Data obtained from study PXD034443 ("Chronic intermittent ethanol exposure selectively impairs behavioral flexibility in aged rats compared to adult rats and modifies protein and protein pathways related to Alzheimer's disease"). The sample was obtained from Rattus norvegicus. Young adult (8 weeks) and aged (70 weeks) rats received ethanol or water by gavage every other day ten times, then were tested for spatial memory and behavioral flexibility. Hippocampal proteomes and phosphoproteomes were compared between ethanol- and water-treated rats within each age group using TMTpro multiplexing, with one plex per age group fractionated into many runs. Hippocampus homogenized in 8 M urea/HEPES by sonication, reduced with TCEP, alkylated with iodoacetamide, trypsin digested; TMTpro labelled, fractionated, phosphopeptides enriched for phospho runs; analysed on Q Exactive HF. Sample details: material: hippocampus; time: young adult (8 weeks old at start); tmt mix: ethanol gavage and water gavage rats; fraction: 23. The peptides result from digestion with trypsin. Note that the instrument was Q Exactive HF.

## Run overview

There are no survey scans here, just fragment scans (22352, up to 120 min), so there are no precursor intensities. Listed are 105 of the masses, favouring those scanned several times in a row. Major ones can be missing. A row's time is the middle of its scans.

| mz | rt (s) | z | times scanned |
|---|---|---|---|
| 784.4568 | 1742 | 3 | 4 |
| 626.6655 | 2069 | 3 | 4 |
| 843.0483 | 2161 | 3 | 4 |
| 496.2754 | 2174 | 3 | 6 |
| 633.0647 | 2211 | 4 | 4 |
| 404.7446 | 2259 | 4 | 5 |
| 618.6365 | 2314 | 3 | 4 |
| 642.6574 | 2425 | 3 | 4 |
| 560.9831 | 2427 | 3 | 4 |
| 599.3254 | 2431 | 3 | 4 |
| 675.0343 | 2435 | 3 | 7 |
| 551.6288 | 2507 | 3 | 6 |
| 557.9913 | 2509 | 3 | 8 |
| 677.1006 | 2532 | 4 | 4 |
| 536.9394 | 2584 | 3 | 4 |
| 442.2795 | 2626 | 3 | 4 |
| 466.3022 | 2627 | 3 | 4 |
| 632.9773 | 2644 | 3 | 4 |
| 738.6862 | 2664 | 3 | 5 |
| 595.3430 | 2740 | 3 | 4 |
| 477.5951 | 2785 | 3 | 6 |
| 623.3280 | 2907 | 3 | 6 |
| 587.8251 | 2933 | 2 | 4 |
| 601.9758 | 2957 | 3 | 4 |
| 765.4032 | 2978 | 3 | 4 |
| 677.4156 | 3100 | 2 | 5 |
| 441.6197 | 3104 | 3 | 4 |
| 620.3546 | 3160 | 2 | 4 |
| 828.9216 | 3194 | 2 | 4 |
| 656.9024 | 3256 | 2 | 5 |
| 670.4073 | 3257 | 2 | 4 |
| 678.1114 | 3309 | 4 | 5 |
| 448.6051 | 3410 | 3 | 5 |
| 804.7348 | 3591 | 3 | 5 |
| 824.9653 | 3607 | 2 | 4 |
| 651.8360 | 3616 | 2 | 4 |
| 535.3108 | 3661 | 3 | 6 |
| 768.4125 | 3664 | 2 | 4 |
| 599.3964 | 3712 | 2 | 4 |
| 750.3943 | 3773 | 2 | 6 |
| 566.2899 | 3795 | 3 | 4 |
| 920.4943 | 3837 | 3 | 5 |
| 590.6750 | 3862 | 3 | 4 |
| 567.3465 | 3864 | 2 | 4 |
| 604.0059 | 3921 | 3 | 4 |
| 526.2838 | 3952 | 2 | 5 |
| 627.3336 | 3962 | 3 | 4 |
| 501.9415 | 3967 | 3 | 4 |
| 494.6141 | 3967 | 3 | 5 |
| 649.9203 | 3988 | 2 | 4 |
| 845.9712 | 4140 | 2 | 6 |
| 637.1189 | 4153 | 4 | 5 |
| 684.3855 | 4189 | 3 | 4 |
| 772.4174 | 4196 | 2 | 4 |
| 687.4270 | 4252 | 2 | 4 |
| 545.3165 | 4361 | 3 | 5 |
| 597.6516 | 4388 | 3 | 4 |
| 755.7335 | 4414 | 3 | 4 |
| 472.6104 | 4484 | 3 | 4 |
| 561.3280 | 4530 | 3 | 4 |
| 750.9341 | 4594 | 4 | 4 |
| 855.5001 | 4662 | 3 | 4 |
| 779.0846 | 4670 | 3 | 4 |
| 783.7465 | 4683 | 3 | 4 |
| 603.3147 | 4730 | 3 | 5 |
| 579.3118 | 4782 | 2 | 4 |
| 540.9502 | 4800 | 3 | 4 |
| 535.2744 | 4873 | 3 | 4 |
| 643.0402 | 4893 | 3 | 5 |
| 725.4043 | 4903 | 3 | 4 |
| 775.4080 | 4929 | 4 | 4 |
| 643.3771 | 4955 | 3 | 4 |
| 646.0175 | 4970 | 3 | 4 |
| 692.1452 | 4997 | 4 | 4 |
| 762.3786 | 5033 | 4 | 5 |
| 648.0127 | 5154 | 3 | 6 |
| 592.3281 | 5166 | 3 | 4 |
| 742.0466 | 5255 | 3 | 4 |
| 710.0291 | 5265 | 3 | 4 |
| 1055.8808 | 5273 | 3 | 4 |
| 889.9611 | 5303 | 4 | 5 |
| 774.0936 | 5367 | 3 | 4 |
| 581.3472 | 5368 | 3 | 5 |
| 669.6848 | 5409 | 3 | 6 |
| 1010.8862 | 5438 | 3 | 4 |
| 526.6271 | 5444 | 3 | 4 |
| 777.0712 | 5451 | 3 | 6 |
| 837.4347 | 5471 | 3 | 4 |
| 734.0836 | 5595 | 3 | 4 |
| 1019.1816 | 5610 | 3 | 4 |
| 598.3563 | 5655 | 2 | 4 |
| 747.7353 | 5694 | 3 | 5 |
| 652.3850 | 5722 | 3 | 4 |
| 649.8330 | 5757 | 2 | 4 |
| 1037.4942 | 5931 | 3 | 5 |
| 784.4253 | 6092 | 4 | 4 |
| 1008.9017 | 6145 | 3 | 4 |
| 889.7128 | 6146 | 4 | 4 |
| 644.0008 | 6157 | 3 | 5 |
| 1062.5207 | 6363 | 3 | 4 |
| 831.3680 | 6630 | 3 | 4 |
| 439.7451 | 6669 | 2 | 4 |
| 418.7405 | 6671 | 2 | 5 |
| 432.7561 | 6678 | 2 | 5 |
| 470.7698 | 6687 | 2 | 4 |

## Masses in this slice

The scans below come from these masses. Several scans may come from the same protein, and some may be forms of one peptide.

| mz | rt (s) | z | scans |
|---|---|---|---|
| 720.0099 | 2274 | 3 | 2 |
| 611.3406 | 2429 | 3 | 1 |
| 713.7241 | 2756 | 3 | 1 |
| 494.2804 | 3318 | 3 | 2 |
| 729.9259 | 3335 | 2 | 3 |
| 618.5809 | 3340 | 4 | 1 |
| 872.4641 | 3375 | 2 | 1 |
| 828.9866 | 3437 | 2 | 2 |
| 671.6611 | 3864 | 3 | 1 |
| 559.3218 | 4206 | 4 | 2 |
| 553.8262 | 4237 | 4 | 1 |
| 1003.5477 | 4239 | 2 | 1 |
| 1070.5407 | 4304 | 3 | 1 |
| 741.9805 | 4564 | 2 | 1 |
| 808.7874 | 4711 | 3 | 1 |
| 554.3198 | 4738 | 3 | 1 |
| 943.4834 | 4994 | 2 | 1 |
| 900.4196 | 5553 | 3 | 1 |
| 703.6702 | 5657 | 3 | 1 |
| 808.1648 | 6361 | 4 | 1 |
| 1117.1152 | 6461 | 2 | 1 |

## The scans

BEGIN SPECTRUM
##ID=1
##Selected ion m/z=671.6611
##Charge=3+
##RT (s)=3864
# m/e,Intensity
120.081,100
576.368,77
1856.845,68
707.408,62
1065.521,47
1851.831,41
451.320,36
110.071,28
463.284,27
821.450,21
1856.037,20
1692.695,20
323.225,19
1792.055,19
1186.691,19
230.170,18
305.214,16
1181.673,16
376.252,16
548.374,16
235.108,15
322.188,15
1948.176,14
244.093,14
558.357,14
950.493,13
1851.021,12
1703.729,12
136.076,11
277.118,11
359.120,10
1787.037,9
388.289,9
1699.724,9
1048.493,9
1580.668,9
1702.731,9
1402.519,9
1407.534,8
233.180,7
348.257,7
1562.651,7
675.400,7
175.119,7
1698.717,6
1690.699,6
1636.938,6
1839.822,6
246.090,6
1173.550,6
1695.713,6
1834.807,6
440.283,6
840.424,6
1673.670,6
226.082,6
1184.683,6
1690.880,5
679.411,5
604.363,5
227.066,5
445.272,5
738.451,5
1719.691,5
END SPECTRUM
Fragment assignments: no assignments
Candidate sequences: no confident match

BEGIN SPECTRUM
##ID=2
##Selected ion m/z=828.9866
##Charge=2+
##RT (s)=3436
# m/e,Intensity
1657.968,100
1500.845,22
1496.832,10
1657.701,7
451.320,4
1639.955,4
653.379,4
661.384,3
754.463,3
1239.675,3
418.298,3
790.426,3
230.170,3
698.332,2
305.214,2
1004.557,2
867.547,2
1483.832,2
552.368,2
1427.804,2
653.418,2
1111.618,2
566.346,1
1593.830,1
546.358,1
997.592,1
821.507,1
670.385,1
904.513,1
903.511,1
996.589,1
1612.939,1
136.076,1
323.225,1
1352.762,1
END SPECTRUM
Fragment assignments: 451.32 -> y1 +K(tmtpro); 552.37 -> y2 +T; 653.42 -> y3 +T; 754.46 -> y4 +T; 867.55 -> y5 +L; 996.59 -> y6 +E; 1111.62 -> y7 +D; 1239.68 -> y8 +Q; 418.30 -> b1 +(tmtpro)-L; 546.36 -> b2 +Q; 661.38 -> b3 +D; 790.43 -> b4 +E; 903.51 -> b5 +L; 1004.56 -> b6 +T; 305.21 -> whole tag; 904.51 -> b5 M+1; 997.59 -> y6 M+1
Candidate sequences:
  (tmtpro)-LQDELTTTK(tmtpro), probability 99%
Protein: Protein phosphatase 1 regulatory subunit 21 (Ppp1r21, F1LYZ8)

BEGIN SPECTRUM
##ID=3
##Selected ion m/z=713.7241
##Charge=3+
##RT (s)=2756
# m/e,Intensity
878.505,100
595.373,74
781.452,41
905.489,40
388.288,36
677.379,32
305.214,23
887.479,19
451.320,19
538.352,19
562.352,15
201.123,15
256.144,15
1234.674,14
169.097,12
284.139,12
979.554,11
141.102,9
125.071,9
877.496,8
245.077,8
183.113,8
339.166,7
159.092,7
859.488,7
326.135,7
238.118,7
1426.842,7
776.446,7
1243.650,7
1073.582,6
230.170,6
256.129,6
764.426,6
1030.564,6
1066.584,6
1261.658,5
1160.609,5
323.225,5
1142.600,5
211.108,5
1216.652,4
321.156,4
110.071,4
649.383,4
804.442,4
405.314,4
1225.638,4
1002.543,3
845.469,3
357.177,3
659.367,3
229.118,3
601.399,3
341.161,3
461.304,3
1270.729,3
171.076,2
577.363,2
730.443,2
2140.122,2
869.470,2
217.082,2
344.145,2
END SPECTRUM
Fragment assignments: 451.32 -> y1 +K(tmtpro); 538.35 -> y2 +S; 595.37 -> y3 +G; 781.45 -> y4 +W; 878.51 -> y5 +P; 979.55 -> y6 +T; 1066.58 -> y7 +S; 1234.67 -> y9 +PA; 229.12 -> b2 +EV; 344.15 -> b3 +D; 905.49 -> b5 +EK(tmtpro); 1002.54 -> b6 +P; 1073.58 -> b7 +A; 1160.61 -> b8 +S; 1261.66 -> b9 +T; 577.36 -> y3-H2O; 764.43 -> y4-NH3; 211.11 -> b2-H2O; 326.14 -> b3-H2O; 887.48 -> b5-H2O; 1142.60 -> b8-H2O; 1243.65 -> b9-H2O; 201.12 -> a2; 877.50 -> a5; 141.10 -> internal PA-CO; 169.10 -> internal PA; 217.08 -> internal DE-CO; 238.12 -> internal PAS-H2O; 245.08 -> internal DE; 256.13 -> internal PAS; 256.14 -> internal PW-CO; 284.14 -> internal PW; 341.16 -> internal PWG; 357.18 -> internal PAST; 562.35 -> internal EK(tmtpro); 601.40 -> internal K(tmtpro)PA; 659.37 -> internal DEK(tmtpro)-H2O; 677.38 -> internal DEK(tmtpro); 730.44 -> internal EK(tmtpro)PA; 776.45 -> internal VDEK(tmtpro); 159.09 -> W immonium; 305.21 -> whole tag
Candidate sequences:
  EVDEK(tmtpro)PASTPWGSK(tmtpro), probability 98%
Protein: Actin-related protein 2/3 complex subunit 1A (Arpc1a, Q99PD4)

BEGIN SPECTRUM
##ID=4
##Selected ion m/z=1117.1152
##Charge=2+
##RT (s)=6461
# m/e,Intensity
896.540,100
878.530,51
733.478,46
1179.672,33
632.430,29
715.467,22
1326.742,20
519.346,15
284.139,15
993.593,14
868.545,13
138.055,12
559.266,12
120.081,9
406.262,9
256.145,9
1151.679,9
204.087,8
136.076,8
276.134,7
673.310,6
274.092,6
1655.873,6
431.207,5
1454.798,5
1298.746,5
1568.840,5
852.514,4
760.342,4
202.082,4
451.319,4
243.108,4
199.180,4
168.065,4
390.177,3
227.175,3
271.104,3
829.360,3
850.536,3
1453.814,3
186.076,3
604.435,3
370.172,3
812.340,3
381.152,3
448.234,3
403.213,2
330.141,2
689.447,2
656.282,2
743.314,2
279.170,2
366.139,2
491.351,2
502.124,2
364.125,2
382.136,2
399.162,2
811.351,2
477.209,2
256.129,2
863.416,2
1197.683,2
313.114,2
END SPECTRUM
Fragment assignments: 279.17 -> y2 +LF; 406.26 -> b1 +(tmtpro)-T; 519.35 -> b2 +I; 632.43 -> b3 +I; 733.48 -> b4 +T; 896.54 -> b5 +Y; 993.59 -> b6 +P; 1179.67 -> b7 +W; 1326.74 -> b8 +F; 1454.80 -> b9 +Q; 1568.84 -> b10 +N; 1655.87 -> b11 +S; 715.47 -> b4-H2O; 878.53 -> b5-H2O; 491.35 -> a2; 604.44 -> a3; 868.55 -> a5; 1151.68 -> a7; 1298.75 -> a8; 199.18 -> internal II-CO; 202.08 -> internal NS; 227.18 -> internal II; 243.11 -> internal QN; 256.15 -> internal PW-CO; 276.13 -> internal FQ; 284.14 -> internal PW; 330.14 -> internal QNS; 390.18 -> internal FQN; 431.21 -> internal PWF; 477.21 -> internal FQNS; 559.27 -> internal PWFQ; 673.31 -> internal PWFQN; 760.34 -> internal PWFQNS; 120.08 -> F immonium; 136.08 -> Y immonium
Candidate sequences:
  (tmtpro)-TIITYPWFQNSSVILF, probability 99%
Protein: Guanine nucleotide-binding protein G(q) subunit alpha (Gnaq, P82471)

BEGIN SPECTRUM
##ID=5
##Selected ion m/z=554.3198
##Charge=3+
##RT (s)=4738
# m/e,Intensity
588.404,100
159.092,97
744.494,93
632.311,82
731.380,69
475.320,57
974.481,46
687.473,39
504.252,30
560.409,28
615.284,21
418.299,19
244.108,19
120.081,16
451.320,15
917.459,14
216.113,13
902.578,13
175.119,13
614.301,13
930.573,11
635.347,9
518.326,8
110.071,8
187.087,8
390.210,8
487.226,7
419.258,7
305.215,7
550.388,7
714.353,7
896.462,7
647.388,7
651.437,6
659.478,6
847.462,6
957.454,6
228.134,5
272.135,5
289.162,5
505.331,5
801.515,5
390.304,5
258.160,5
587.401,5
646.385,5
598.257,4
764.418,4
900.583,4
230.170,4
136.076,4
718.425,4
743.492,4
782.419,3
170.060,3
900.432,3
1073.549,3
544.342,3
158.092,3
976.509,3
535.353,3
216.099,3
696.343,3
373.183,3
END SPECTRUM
Fragment assignments: 175.12 -> y1 +R; 289.16 -> y2 +N; 390.21 -> y3 +T; 504.25 -> y4 +N; 632.31 -> y5 +Q; 731.38 -> y6 +V; 917.46 -> y7 +W; 974.48 -> y8 +G; 1073.55 -> y9 +V; 418.30 -> b1 +(tmtpro)-L; 475.32 -> b2 +G; 588.40 -> b3 +L; 687.47 -> b4 +V; 744.49 -> b5 +G; 930.57 -> b6 +W; 158.09 -> y1-NH3; 272.14 -> y2-NH3; 373.18 -> y3-NH3; 487.23 -> y4-NH3; 614.30 -> y5-H2O; 615.28 -> y5-NH3; 714.35 -> y6-NH3; 900.43 -> y7-NH3; 957.45 -> y8-NH3; 390.30 -> a1; 560.41 -> a3; 659.48 -> a4; 902.58 -> a6; 216.10 -> internal NT; 216.11 -> internal GW-CO; 228.13 -> internal VQ; 244.11 -> internal GW; 159.09 -> W immonium; 305.22 -> whole tag
Candidate sequences:
  (tmtpro)-LGLVGWVQNTNR, probability 99%
Protein: acylphosphatase (Acyp1, A0A0G2K899)

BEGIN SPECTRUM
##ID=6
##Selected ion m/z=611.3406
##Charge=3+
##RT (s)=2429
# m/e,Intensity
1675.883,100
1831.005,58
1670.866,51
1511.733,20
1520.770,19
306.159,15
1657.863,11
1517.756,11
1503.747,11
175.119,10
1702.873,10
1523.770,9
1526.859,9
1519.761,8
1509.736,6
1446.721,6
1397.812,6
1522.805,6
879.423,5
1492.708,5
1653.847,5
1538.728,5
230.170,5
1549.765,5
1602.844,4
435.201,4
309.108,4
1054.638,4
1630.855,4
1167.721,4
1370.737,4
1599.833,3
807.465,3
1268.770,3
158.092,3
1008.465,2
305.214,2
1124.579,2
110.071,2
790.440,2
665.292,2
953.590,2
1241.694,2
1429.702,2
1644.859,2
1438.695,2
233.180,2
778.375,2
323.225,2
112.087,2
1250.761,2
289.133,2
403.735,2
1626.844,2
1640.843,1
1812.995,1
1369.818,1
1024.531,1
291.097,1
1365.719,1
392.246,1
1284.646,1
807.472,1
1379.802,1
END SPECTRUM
Fragment assignments: 175.12 -> y1 +R; 306.16 -> y2 +M; 435.20 -> y3 +E; 665.29 -> y5 +TE; 778.38 -> y6 +L; 879.42 -> y7 +T; 1008.47 -> y8 +E; 392.25 -> b1 +(tmtpro)-S; 953.59 -> b3 +K(tmtpro)E; 1054.64 -> b4 +T; 1167.72 -> b5 +L; 1268.77 -> b6 +T; 1397.81 -> b7 +E; 1526.86 -> b8 +E; 158.09 -> y1-NH3; 289.13 -> y2-NH3; 1250.76 -> b6-H2O; 1379.80 -> b7-H2O; 1369.82 -> a7; 112.09 -> R-NH3 immonium; 305.21 -> whole tag
Candidate sequences:
  (tmtpro)-SK(tmtpro)ETLTEEMR, probability 99%
Protein: Protein phosphatase 1 regulatory subunit 21 (Ppp1r21, F1LYZ8)

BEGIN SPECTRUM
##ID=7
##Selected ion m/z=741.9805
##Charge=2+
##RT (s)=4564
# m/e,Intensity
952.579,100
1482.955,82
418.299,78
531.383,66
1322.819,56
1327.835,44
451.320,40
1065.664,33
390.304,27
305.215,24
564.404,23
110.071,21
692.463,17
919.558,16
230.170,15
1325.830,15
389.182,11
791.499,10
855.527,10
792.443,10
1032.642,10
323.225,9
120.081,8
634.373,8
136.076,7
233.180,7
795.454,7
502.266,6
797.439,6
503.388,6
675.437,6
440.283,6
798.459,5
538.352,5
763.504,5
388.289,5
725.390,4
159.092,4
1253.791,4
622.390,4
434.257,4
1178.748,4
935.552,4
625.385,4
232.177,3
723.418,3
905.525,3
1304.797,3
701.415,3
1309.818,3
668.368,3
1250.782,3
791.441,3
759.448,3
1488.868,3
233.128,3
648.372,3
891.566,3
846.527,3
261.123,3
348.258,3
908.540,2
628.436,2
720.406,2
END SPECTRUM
Fragment assignments: 451.32 -> y1 +K(tmtpro); 564.40 -> y2 +L; 692.46 -> y3 +Q; 855.53 -> y4 +Y; 952.58 -> y5 +P; 1065.66 -> y6 +L; 418.30 -> b1 +(tmtpro)-I; 531.38 -> b2 +L; 628.44 -> b3 +P; 791.50 -> b4 +Y; 919.56 -> b5 +Q; 1032.64 -> b6 +L; 675.44 -> y3-NH3; 935.55 -> y5-NH3; 390.30 -> a1; 503.39 -> a2; 763.50 -> a4; 891.57 -> a5; 1482.96 -> prec; 233.13 -> internal PY-CO; 261.12 -> internal PY; 389.18 -> internal PYQ; 502.27 -> internal LPYQ; 136.08 -> Y immonium; 305.22 -> whole tag
Candidate sequences:
  (tmtpro)-ILPYQLK(tmtpro), probability 99%
Protein: Protein phosphatase 1 regulatory subunit 21 (Ppp1r21, F1LYZ8)

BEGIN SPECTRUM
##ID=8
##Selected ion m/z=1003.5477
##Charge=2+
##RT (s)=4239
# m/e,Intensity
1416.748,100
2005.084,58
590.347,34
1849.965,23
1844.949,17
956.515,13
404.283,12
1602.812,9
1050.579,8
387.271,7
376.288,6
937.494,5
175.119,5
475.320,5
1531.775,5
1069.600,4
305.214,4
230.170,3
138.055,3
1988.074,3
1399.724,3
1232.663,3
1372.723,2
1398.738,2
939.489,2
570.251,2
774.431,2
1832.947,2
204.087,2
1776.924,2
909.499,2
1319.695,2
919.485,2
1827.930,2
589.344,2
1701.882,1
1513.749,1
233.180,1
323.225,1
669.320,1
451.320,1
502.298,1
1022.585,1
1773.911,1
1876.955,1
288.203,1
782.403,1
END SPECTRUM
Fragment assignments: 175.12 -> y1 +R; 288.20 -> y2 +L; 387.27 -> y3 +V; 502.30 -> y4 +D; 956.52 -> y8; 1069.60 -> y9 +L; 1232.66 -> y10 +Y; 1319.70 -> y11 +S; 1416.75 -> y12 +P; 1531.78 -> y13 +D; 1602.81 -> y14 +A; 404.28 -> b1 +(tmtpro)-V; 475.32 -> b2 +A; 590.35 -> b3 +D; 774.43 -> b5 +PS; 937.49 -> b6 +Y; 1050.58 -> b7 +L; 939.49 -> y8-NH3; 1398.74 -> y12-H2O; 1399.72 -> y12-NH3; 919.49 -> b6-H2O; 376.29 -> a1; 909.50 -> a6; 1022.59 -> a7; 570.25 -> internal PTQQD; 669.32 -> internal PTQQDV; 305.21 -> whole tag
Candidate sequences:
  (tmtpro)-VADPSYLPTQQDVLR, probability 99%
Protein: Guanine nucleotide-binding protein G(q) subunit alpha (Gnaq, P82471)

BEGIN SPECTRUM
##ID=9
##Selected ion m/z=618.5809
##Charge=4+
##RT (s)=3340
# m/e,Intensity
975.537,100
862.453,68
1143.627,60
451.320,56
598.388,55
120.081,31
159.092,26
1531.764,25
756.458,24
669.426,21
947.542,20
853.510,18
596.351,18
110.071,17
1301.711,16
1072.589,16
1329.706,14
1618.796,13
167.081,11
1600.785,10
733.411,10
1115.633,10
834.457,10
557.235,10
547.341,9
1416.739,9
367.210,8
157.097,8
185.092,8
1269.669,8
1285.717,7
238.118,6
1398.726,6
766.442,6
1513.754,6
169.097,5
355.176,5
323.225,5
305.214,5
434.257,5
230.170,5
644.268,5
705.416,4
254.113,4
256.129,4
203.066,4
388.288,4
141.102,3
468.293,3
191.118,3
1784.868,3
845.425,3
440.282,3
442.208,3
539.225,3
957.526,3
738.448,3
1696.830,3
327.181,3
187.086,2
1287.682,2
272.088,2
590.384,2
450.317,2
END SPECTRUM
Fragment assignments: 451.32 -> y1 +K(tmtpro); 598.39 -> y2 +F; 669.43 -> y3 +A; 756.46 -> y4 +S; 853.51 -> y5 +P; 468.29 -> b4; 596.35 -> b5 +Q; 733.41 -> b6 +H; 367.21 -> b6^2; 862.45 -> b7 +E; 975.54 -> b8 +L; 1072.59 -> b9 +P; 1143.63 -> b10 +A; 1329.71 -> b11 +W; 1416.74 -> b12 +S; 1531.76 -> b13 +D; 1618.80 -> b14 +S; 738.45 -> y4-H2O; 845.43 -> b7-NH3; 957.53 -> b8-H2O; 1398.73 -> b12-H2O; 1513.75 -> b13-H2O; 1600.79 -> b14-H2O; 1784.87 -> b16-H2O; 705.42 -> a6; 834.46 -> a7; 947.54 -> a8; 1115.63 -> a10; 1301.71 -> a11; 141.10 -> internal PA-CO; 157.10 -> internal SP-CO; 167.08 -> internal SP-H2O; 169.10 -> internal PA; 185.09 -> internal SP; 203.07 -> internal SD; 238.12 -> internal PSA-H2O; 256.13 -> internal PSA; 355.18 -> internal PAW; 442.21 -> internal PAWS; 557.24 -> internal PAWSD; 644.27 -> internal PAWSDS; 110.07 -> H immonium; 120.08 -> F immonium; 159.09 -> W immonium; 305.21 -> whole tag
Candidate sequences:
  RTPLQHELPAWSDSPSAFK(tmtpro), probability 99%
Protein: 5'-nucleotidase domain containing 3 (Nt5dc3, D3ZAI6)

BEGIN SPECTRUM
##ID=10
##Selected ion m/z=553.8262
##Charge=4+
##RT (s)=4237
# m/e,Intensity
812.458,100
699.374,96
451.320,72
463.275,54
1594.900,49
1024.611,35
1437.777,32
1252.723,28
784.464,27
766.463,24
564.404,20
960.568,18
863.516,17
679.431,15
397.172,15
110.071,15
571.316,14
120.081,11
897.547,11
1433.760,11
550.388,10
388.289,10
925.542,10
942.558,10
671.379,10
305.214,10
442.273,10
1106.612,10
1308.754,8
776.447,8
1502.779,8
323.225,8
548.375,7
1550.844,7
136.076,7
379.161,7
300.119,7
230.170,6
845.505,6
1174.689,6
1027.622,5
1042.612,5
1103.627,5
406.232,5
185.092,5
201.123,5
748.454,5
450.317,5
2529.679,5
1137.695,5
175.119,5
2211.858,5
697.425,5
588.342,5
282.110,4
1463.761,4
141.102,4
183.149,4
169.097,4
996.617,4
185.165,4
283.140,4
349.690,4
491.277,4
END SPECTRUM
Fragment assignments: 451.32 -> y1 +K(tmtpro); 564.40 -> y2 +L; 679.43 -> y3 +D; 766.46 -> y4 +S; 863.52 -> y5 +P; 960.57 -> y6 +P; 442.27 -> b1 +(tmtpro)-H; 571.32 -> b2 +E; 699.37 -> b3 +Q; 812.46 -> b4 +I; 925.54 -> b5 +L; 463.28 -> b5^2; 1024.61 -> b6 +V; 1137.70 -> b7 +L; 1252.72 -> b8 +D; 748.45 -> y4-H2O; 845.51 -> y5-H2O; 942.56 -> y6-H2O; 671.38 -> a3; 784.46 -> a4; 897.55 -> a5; 996.62 -> a6; 185.09 -> internal PS; 282.11 -> internal PSD-H2O; 300.12 -> internal PSD; 397.17 -> internal DPPS; 110.07 -> H immonium; 305.21 -> whole tag
Candidate sequences:
  (tmtpro)-HEQILVLDPPSDLK(tmtpro), probability 99%
Protein: Vesicle-associated membrane protein-associated protein A (Vapa, Q9Z270)

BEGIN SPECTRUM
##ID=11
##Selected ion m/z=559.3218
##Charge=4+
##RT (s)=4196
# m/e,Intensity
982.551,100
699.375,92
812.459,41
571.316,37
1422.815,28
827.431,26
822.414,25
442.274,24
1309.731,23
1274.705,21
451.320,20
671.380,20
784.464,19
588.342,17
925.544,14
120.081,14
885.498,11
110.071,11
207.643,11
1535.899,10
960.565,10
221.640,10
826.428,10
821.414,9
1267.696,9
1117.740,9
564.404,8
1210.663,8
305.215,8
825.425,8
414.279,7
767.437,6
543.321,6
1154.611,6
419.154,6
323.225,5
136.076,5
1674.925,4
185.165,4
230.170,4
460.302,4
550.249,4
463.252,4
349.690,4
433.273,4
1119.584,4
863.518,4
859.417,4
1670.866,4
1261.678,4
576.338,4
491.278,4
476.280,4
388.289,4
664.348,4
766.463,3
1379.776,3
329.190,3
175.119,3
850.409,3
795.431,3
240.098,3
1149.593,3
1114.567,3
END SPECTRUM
Relative to scan 10, the neutral mass is about 21.98 Da heavier. Shared peaks include that scan's b3, b4, b5, y1, y2, y4, y5 and y6. Moved by the same mass: that scan's b8 to 1274.71.
Fragment assignments: 451.32 -> y1 +K(tmtpro); 564.40 -> y2 +L; 766.46 -> y4 +SD; 863.52 -> y5 +P; 960.57 -> y6 +P; 1210.66 -> y8 +LD(na); 1309.73 -> y9 +V; 1422.82 -> y10 +L; 1535.90 -> y11 +I; 442.27 -> b1 +(tmtpro)-H; 221.64 -> b1^2; 571.32 -> b2 +E; 699.38 -> b3 +Q; 812.46 -> b4 +I; 925.54 -> b5 +L; 1274.71 -> b8 +VLD(na); 1670.87 -> b12; 795.43 -> b4-NH3; 827.43 -> b12-NH3^2; 414.28 -> a1; 543.32 -> a2; 671.38 -> a3; 784.46 -> a4; 419.15 -> internal D(na)PPS; 463.25 -> internal LVLD(na); 110.07 -> H immonium; 305.22 -> whole tag
Candidate sequences:
  (tmtpro)-HEQILVLDPPSDLK(tmtpro) plus a sodium ion in place of a proton (+21.982 Da), site not determined, probability 90%
Protein: Vesicle-associated membrane protein-associated protein A (Vapa, Q9Z270)

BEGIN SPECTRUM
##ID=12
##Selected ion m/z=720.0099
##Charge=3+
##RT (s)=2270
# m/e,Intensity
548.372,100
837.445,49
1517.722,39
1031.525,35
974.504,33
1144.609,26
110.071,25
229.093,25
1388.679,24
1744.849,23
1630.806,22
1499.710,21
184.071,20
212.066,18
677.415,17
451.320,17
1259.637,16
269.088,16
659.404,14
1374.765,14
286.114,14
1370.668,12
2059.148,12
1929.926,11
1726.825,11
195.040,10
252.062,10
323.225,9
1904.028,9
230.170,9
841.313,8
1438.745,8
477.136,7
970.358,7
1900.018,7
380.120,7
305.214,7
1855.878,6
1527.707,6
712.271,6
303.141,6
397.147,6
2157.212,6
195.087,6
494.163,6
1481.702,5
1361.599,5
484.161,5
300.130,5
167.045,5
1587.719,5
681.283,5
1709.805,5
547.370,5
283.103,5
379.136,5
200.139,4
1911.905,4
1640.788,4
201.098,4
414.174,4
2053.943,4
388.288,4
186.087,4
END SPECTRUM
Fragment assignments: 451.32 -> y1 +K(tmtpro); 548.37 -> y2 +P; 677.42 -> y3 +E; 837.45 -> y4 +C(cam); 974.50 -> y5 +H; 1031.53 -> y6 +G; 1144.61 -> y7 +L; 1259.64 -> y8 +D; 1388.68 -> y9 +E; 1517.72 -> y10 +E; 1630.81 -> y11 +L; 1744.85 -> y12 +N; 1929.93 -> y14 +GQ; 229.09 -> b2 +NN; 286.11 -> b3 +G; 414.17 -> b4 +Q; 659.40 -> y3-H2O; 1370.67 -> y9-H2O; 1499.71 -> y10-H2O; 1726.83 -> y12-H2O; 1855.88 -> y13-NH3; 1911.91 -> y14-H2O; 212.07 -> b2-NH3; 269.09 -> b3-NH3; 397.15 -> b4-NH3; 201.10 -> a2; 186.09 -> internal GQ; 195.09 -> internal GH; 300.13 -> internal NGQ; 484.16 -> internal GHC(cam)E; 110.07 -> H immonium; 305.21 -> whole tag
Candidate sequences:
  NNGQNLEEDLGHC(cam)EPK(tmtpro), probability 99%
Protein: GrpE protein homolog 1, mitochondrial (Grpel1, P97576)

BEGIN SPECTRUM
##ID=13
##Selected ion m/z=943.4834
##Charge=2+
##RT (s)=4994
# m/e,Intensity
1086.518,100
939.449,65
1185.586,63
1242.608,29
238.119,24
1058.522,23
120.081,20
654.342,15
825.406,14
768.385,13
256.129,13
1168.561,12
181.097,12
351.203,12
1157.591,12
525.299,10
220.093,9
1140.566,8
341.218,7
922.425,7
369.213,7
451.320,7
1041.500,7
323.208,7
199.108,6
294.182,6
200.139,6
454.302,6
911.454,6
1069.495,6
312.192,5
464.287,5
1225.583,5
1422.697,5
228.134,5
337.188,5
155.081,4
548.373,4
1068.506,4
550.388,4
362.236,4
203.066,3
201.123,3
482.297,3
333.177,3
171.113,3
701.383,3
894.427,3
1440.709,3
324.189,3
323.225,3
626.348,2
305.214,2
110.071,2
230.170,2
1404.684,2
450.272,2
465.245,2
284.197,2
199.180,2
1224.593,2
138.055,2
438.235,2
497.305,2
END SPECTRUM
Fragment assignments: no assignments
Candidate sequences: not identified

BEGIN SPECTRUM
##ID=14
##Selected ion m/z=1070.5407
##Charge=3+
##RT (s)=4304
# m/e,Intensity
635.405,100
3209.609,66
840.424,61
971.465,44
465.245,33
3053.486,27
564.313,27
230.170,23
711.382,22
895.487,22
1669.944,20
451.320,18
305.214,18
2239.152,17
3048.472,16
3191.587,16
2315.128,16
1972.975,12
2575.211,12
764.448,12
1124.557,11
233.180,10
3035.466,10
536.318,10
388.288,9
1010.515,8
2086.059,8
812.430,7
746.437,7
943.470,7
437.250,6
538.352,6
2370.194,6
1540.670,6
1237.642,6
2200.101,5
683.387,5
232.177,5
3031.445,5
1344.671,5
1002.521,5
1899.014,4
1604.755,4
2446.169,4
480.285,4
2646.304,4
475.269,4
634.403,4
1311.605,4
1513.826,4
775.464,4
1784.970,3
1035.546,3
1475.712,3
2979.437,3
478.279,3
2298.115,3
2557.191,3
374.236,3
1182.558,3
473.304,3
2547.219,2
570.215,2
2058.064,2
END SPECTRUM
Fragment assignments: 451.32 -> y1 +K(tmtpro); 538.35 -> y2 +S; 635.41 -> y3 +P; 764.45 -> y4 +E; 895.49 -> y5 +M; 1010.52 -> y6 +D; 1124.56 -> y7 +N; 1237.64 -> y8 +L; 1669.94 -> y9 +K(tmtpro); 1784.97 -> y10 +D; 1899.01 -> y11 +N; 2239.15 -> y14 +PNE; 2370.19 -> y15 +M; 2646.30 -> y17 +FE; 465.25 -> b1 +(tmtpro)-C(cam); 564.31 -> b2 +V; 711.38 -> b3 +F; 840.42 -> b4 +E; 971.47 -> b5 +M; 1182.56 -> b7 +PN; 1311.61 -> b8 +E; 1540.67 -> b10 +ND; 1972.98 -> b11 +K(tmtpro); 2086.06 -> b12 +L; 2200.10 -> b13 +N; 2315.13 -> b14 +D; 2446.17 -> b15 +M; 2575.21 -> b16 +E; 746.44 -> y4-H2O; 2298.12 -> b14-NH3; 2557.19 -> b16-H2O; 437.25 -> a1; 536.32 -> a2; 683.39 -> a3; 812.43 -> a4; 943.47 -> a5; 2058.06 -> a12; 2547.22 -> a16; 3209.61 -> prec; 570.22 -> internal PNEND; 775.46 -> internal NDK(tmtpro)L; 1002.52 -> internal PNENDK(tmtpro); 305.21 -> whole tag
Candidate sequences:
  (tmtpro)-C(cam)VFEMPNENDK(tmtpro)LNDMEPSK(tmtpro), probability 99%
Protein: Vesicle-associated membrane protein-associated protein A (Vapa, Q9Z270)

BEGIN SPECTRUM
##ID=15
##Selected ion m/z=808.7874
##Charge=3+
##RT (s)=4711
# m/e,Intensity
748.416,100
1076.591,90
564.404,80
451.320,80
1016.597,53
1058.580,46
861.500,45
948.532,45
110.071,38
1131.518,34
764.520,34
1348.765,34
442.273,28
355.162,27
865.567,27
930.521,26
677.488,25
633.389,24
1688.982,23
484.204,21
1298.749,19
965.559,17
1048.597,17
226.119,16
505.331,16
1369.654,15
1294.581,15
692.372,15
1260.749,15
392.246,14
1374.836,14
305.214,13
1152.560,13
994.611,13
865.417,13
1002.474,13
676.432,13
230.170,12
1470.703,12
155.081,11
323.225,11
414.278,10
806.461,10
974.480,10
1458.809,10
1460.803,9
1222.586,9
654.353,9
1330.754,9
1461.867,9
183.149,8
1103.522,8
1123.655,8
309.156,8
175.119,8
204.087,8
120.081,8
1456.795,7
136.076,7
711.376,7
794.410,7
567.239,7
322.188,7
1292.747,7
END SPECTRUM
Fragment assignments: 451.32 -> y1 +K(tmtpro); 564.40 -> y2 +L; 677.49 -> y3 +L; 764.52 -> y4 +S; 865.57 -> y5 +T; 994.61 -> y6 +E; 1123.66 -> y7 +E; 1348.77 -> y10 +PGA; 392.25 -> b1 +(tmtpro)-S; 505.33 -> b2 +L; 633.39 -> b3 +Q; 748.42 -> b4 +D; 861.50 -> b5 +L; 948.53 -> b6 +S; 1076.59 -> b7 +Q; 1330.75 -> y10-H2O; 1458.81 -> y11-H2O; 930.52 -> b6-H2O; 1058.58 -> b7-H2O; 1048.60 -> a7; 155.08 -> internal PG; 226.12 -> internal QP; 355.16 -> internal PGAE; 484.20 -> internal PGAEE; 305.21 -> whole tag
Candidate sequences:
  (tmtpro)-SLQDLSQPGAEETSLLK(tmtpro), probability 99%
Protein: Tectonin beta-propeller repeat containing 2 (Tecpr2, A0ABK0LI88)

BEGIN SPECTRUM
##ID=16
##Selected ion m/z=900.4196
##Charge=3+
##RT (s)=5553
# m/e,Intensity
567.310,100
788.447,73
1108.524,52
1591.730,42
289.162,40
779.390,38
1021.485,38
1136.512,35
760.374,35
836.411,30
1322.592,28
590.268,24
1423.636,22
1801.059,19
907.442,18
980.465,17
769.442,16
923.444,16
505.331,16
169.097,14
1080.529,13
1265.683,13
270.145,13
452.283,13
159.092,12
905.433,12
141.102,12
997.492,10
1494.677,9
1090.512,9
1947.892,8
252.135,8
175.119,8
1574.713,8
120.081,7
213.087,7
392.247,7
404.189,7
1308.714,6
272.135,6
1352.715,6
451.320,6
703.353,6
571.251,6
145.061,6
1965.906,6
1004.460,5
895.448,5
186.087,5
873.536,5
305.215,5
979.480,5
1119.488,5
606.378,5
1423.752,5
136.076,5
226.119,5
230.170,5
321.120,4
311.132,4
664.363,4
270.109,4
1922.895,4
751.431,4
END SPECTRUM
Fragment assignments: 175.12 -> y1 +R; 289.16 -> y2 +N; 404.19 -> y3 +D; 590.27 -> y4 +W; 703.35 -> y5 +I; 760.37 -> y6 +G; 907.44 -> y7 +F; 1021.49 -> y8 +N; 1136.51 -> y9 +D; 1322.59 -> y10 +W; 1423.64 -> y11 +T; 1494.68 -> y12 +A; 1591.73 -> y13 +P; 452.28 -> b1 +(tmtpro)-F; 567.31 -> b2 +D; 664.36 -> b3 +P; 779.39 -> b4 +D; 836.41 -> b5 +G; 923.44 -> b6 +S; 980.47 -> b7 +G; 1108.52 -> b8 +Q; 272.14 -> y2-NH3; 1004.46 -> y8-NH3; 1119.49 -> y9-NH3; 1574.71 -> y13-NH3; 905.43 -> b6-H2O; 1090.51 -> b8-H2O; 895.45 -> a6; 1080.53 -> a8; 141.10 -> internal PA-CO; 145.06 -> internal GS; 169.10 -> internal PA; 186.09 -> internal GQ; 213.09 -> internal DP; 226.12 -> internal QP; 252.14 -> internal PAT-H2O; 270.11 -> internal PDG; 270.15 -> internal PAT; 571.25 -> internal PATWD; 120.08 -> F immonium; 159.09 -> W immonium; 305.22 -> whole tag
Candidate sequences:
  (tmtpro)-FDPDGSGQPATWDNFGIWDNR, probability 99%
Protein: Protein phosphatase Mn(2+)-dependent 1K (Ppm1k, A6K136)

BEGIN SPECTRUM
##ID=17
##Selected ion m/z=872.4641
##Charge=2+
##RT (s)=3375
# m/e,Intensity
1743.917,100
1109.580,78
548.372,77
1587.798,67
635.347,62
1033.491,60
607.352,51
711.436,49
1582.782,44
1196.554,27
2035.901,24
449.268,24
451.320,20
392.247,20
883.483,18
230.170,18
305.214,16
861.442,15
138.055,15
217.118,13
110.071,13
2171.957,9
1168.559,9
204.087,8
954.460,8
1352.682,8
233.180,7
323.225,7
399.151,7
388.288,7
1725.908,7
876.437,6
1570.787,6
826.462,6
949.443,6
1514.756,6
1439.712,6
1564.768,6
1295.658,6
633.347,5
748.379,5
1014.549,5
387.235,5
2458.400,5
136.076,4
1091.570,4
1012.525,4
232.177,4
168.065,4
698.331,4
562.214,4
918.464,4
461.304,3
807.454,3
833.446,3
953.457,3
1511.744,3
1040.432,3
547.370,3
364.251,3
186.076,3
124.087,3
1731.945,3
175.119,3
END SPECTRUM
Fragment assignments: 451.32 -> y1 +K(tmtpro); 548.37 -> y2 +P; 711.44 -> y3 +Y; 826.46 -> y4 +D; 883.48 -> y5 +G; 1012.53 -> y6 +E; 1109.58 -> y7 +P; 1295.66 -> y8 +W; 1352.68 -> y9 +G; 392.25 -> b1 +(tmtpro)-S; 449.27 -> b2 +G; 635.35 -> b3 +W; 861.44 -> b5 +PE; 918.46 -> b6 +G; 1033.49 -> b7 +D; 1196.55 -> b8 +Y; 1091.57 -> y7-H2O; 364.25 -> a1; 607.35 -> a3; 833.45 -> a5; 1168.56 -> a8; 1743.92 -> prec; 399.15 -> internal PEGD; 562.21 -> internal PEGDY; 136.08 -> Y immonium; 305.21 -> whole tag
Candidate sequences:
  (tmtpro)-SGWPEGDYPK(tmtpro), probability 99%
Protein: Isoform 2 of Plakophilin-2 (Pkp2, F1M7L9-2) (or a close relative)

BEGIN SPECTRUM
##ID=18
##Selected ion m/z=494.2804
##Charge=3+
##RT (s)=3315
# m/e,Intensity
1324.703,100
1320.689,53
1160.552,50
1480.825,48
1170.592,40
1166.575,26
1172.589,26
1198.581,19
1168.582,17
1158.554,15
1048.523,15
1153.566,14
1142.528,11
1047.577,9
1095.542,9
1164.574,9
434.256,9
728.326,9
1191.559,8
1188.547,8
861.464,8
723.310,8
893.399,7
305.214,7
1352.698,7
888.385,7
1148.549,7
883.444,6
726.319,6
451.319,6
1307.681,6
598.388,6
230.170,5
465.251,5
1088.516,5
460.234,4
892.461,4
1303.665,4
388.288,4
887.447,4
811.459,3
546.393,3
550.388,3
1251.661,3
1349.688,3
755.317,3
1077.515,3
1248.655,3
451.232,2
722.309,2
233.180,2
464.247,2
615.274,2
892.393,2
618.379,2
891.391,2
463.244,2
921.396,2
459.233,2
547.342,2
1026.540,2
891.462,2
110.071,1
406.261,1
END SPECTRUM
Fragment assignments: 451.32 -> y1 +K(tmtpro); 598.39 -> y2 +F; 1047.58 -> y6; 434.26 -> b1 +(tmtpro)-E; 547.34 -> b2 +I; 618.38 -> b3 +A; 883.44 -> b5 +QD(na); 459.23 -> y5-NH3^2; 406.26 -> a1; 1480.83 -> prec; 305.21 -> whole tag
Candidate sequences:
  (tmtpro)-EIAQDFK(tmtpro) with a sodium ion in place of a proton (+21.982 Da); the site is not settled, probability 40%
Protein: Histone H3.1 (Q6LED0) (or a close relative), if the peptide is right

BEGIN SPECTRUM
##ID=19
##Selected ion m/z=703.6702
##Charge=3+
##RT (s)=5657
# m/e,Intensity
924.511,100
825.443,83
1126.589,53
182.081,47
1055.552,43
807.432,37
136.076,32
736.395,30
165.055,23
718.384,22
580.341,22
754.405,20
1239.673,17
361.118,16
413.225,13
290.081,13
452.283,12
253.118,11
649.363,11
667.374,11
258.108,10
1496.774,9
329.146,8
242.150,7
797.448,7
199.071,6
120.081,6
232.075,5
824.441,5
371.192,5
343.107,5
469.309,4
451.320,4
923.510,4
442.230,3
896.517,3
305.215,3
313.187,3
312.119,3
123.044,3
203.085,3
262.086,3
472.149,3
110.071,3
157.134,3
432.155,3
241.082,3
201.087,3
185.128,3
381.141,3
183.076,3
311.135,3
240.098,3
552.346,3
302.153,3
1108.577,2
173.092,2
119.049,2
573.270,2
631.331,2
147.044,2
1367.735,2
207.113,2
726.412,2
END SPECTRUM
Fragment assignments: 182.08 -> y1 +Y; 253.12 -> y2 +A; 452.28 -> b1 +(tmtpro)-F; 580.34 -> b2 +Q; 667.37 -> b3 +S; 754.41 -> b4 +S; 825.44 -> b5 +A; 924.51 -> b6 +V; 1055.55 -> b7 +M; 1126.59 -> b8 +A; 1239.67 -> b9 +L; 1367.74 -> b10 +Q; 1496.77 -> b11 +E; 649.36 -> b3-H2O; 736.40 -> b4-H2O; 807.43 -> b5-H2O; 1108.58 -> b8-H2O; 552.35 -> a2; 726.41 -> a4; 797.45 -> a5; 896.52 -> a6; 157.13 -> internal AL-CO; 173.09 -> internal EA-CO; 183.08 -> internal EA-H2O; 185.13 -> internal AL; 201.09 -> internal EA; 203.09 -> internal MA; 232.08 -> internal AC(cam); 240.10 -> internal QE-H2O; 242.15 -> internal LQ; 258.11 -> internal QE; 262.09 -> internal C(cam)E-CO; 290.08 -> internal C(cam)E; 302.15 -> internal AVM; 311.14 -> internal QEA-H2O; 313.19 -> internal ALQ; 329.15 -> internal QEA; 343.11 -> internal EAC(cam)-H2O; 361.12 -> internal EAC(cam); 371.19 -> internal LQE; 432.16 -> internal AC(cam)EA; 442.23 -> internal ALQE; 120.08 -> F immonium; 136.08 -> Y immonium; 305.22 -> whole tag
Candidate sequences:
  (tmtpro)-FQSSAVMALQEAC(cam)EAY, probability 99%
Protein: Histone H3.1 (Q6LED0)

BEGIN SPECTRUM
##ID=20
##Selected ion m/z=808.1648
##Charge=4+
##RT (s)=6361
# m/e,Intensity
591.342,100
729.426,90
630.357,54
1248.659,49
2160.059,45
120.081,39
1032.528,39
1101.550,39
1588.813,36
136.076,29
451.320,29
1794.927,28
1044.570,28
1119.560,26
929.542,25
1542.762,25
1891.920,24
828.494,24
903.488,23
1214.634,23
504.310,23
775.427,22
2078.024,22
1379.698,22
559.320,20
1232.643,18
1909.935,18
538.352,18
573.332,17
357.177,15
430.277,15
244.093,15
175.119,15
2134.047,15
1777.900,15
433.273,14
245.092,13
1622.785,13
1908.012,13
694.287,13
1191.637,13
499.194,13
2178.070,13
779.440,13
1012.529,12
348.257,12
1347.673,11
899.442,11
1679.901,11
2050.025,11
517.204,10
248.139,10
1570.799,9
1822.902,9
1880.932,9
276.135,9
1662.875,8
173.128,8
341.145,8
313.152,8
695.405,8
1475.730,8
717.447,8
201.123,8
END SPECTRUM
Fragment assignments: 175.12 -> y1 +R; 430.28 -> y4 +AAL; 559.32 -> y5 +E; 630.36 -> y6 +A; 729.43 -> y7 +V; 828.49 -> y8 +V; 929.54 -> y9 +T; 1044.57 -> y10 +D; 1191.64 -> y11 +F; 1248.66 -> y12 +G; 1379.70 -> y13 +M; 1542.76 -> y14 +Y; 433.27 -> b1 +(tmtpro)-Q; 504.31 -> b2 +A; 591.34 -> b3 +S; 775.43 -> b5 +PS; 903.49 -> b6 +Q; 1032.53 -> b7 +E; 1119.56 -> b8 +S; 1232.64 -> b9 +I; 1347.67 -> b10 +D; 1475.73 -> b11 +Q; 1588.81 -> b12 +L; 573.33 -> b3-H2O; 1101.55 -> b8-H2O; 1214.63 -> b9-H2O; 1570.80 -> b12-H2O; 173.13 -> internal SI-CO; 201.12 -> internal SI; 244.09 -> internal DQ; 313.15 -> internal PSQ; 357.18 -> internal IDQ; 120.08 -> F immonium; 136.08 -> Y immonium
Candidate sequences:
  (tmtpro)-QASPSQESIDQLVYMGFDTVVAEAALR, probability 99%
Protein: Negative regulator of ubiquitin-like proteins 1 (Nub1, A0ABK0LZ87)

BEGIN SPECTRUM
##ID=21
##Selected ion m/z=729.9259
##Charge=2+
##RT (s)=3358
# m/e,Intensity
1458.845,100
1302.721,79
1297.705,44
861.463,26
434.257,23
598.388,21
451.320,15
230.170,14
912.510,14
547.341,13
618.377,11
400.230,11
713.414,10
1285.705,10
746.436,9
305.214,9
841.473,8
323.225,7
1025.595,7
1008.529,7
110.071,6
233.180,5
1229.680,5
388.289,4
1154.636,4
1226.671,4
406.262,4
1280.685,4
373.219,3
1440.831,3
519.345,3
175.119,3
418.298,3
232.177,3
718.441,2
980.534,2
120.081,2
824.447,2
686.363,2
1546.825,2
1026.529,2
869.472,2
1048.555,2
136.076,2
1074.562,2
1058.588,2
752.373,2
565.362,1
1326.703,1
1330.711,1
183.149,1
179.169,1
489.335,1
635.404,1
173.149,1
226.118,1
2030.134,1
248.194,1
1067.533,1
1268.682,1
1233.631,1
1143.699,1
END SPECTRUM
Fragment assignments: 451.32 -> y1 +K(tmtpro); 598.39 -> y2 +F; 713.41 -> y3 +D; 841.47 -> y4 +Q; 912.51 -> y5 +A; 1025.60 -> y6 +I; 434.26 -> b1 +(tmtpro)-E; 547.34 -> b2 +I; 618.38 -> b3 +A; 746.44 -> b4 +Q; 861.46 -> b5 +D; 1008.53 -> b6 +F; 824.45 -> y4-NH3; 406.26 -> a1; 519.35 -> a2; 718.44 -> a4; 980.53 -> a6; 1458.85 -> prec; 120.08 -> F immonium; 305.21 -> whole tag
Candidate sequences:
  (tmtpro)-EIAQDFK(tmtpro), probability 99%
Protein: Histone H3.1 (Q6LED0) (or a close relative)

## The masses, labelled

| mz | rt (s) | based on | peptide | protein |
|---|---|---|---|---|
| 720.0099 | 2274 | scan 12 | NNGQNLEEDLGHC(cam)EPK(tmtpro) | Grpel1 |
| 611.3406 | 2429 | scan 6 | (tmtpro)-SK(tmtpro)ETLTEEMR | Ppp1r21 |
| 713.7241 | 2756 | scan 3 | EVDEK(tmtpro)PASTPWGSK(tmtpro) | Arpc1a |
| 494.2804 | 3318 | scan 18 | (tmtpro)-EIAQDFK(tmtpro) plus a sodium ion in place of a proton (+21.982 Da), site not determined (only a guess) | Histone H3.1 (Q6LED0) (or a close relative), if the peptide is right |
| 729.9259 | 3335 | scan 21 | (tmtpro)-EIAQDFK(tmtpro) | Histone H3.1 (Q6LED0) (or a close relative) |
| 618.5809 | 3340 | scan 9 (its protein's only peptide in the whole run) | RTPLQHELPAWSDSPSAFK(tmtpro) | Nt5dc3 (rests on one peptide) |
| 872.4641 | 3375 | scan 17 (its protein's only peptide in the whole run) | (tmtpro)-SGWPEGDYPK(tmtpro) | Pkp2 (or a close relative) (rests on one peptide) |
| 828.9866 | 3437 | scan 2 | (tmtpro)-LQDELTTTK(tmtpro) | Ppp1r21 |
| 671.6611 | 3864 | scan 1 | not assigned | - |
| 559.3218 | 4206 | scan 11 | (tmtpro)-HEQILVLDPPSDLK(tmtpro) plus a sodium ion in place of a proton (+21.982 Da), site not determined | Vapa |
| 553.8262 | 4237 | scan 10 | (tmtpro)-HEQILVLDPPSDLK(tmtpro) | Vapa |
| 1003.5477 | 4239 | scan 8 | (tmtpro)-VADPSYLPTQQDVLR | Gnaq |
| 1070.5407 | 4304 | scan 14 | (tmtpro)-C(cam)VFEMPNENDK(tmtpro)LNDMEPSK(tmtpro) | Vapa |
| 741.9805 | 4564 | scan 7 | (tmtpro)-ILPYQLK(tmtpro) | Ppp1r21 |
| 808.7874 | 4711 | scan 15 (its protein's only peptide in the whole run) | (tmtpro)-SLQDLSQPGAEETSLLK(tmtpro) | Tecpr2 (rests on one peptide) |
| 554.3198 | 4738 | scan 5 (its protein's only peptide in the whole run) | (tmtpro)-LGLVGWVQNTNR | Acyp1 (rests on one peptide) |
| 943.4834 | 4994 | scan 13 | not assigned | - |
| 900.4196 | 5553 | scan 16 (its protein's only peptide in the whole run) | (tmtpro)-FDPDGSGQPATWDNFGIWDNR | Ppm1k (rests on one peptide) |
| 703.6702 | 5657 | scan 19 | (tmtpro)-FQSSAVMALQEAC(cam)EAY | Histone H3.1 (Q6LED0) |
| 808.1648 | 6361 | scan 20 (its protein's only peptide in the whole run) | (tmtpro)-QASPSQESIDQLVYMGFDTVVAEAALR | Nub1 (rests on one peptide) |
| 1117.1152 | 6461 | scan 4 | (tmtpro)-TIITYPWFQNSSVILF | Gnaq |

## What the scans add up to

- Scans 2, 6 and 7: 3 peptides of Protein phosphatase 1 regulatory subunit 21 (Ppp1r21, F1LYZ8). These scans cover residues 356-362, 709-718 and 727-735 of its 780 residues.
- Scans 4 and 8: 2 peptides of Guanine nucleotide-binding protein G(q) subunit alpha (Gnaq, P82471). These scans cover residues 167-181 and 257-272 of its 359 residues.
- Scans 10, 11 and 14: 2 peptides of Vesicle-associated membrane protein-associated protein A (Vapa, Q9Z270). These scans cover residues 11-24 and 128-146 of its 249 residues.
- Scans 19 and 21: 2 peptides of Histone H3.1 (Q6LED0). These scans cover residues 74-80 and 85-100 of its 136 residues. 1 of the peptides could also come from a close relative. Scan 18 may belong here too.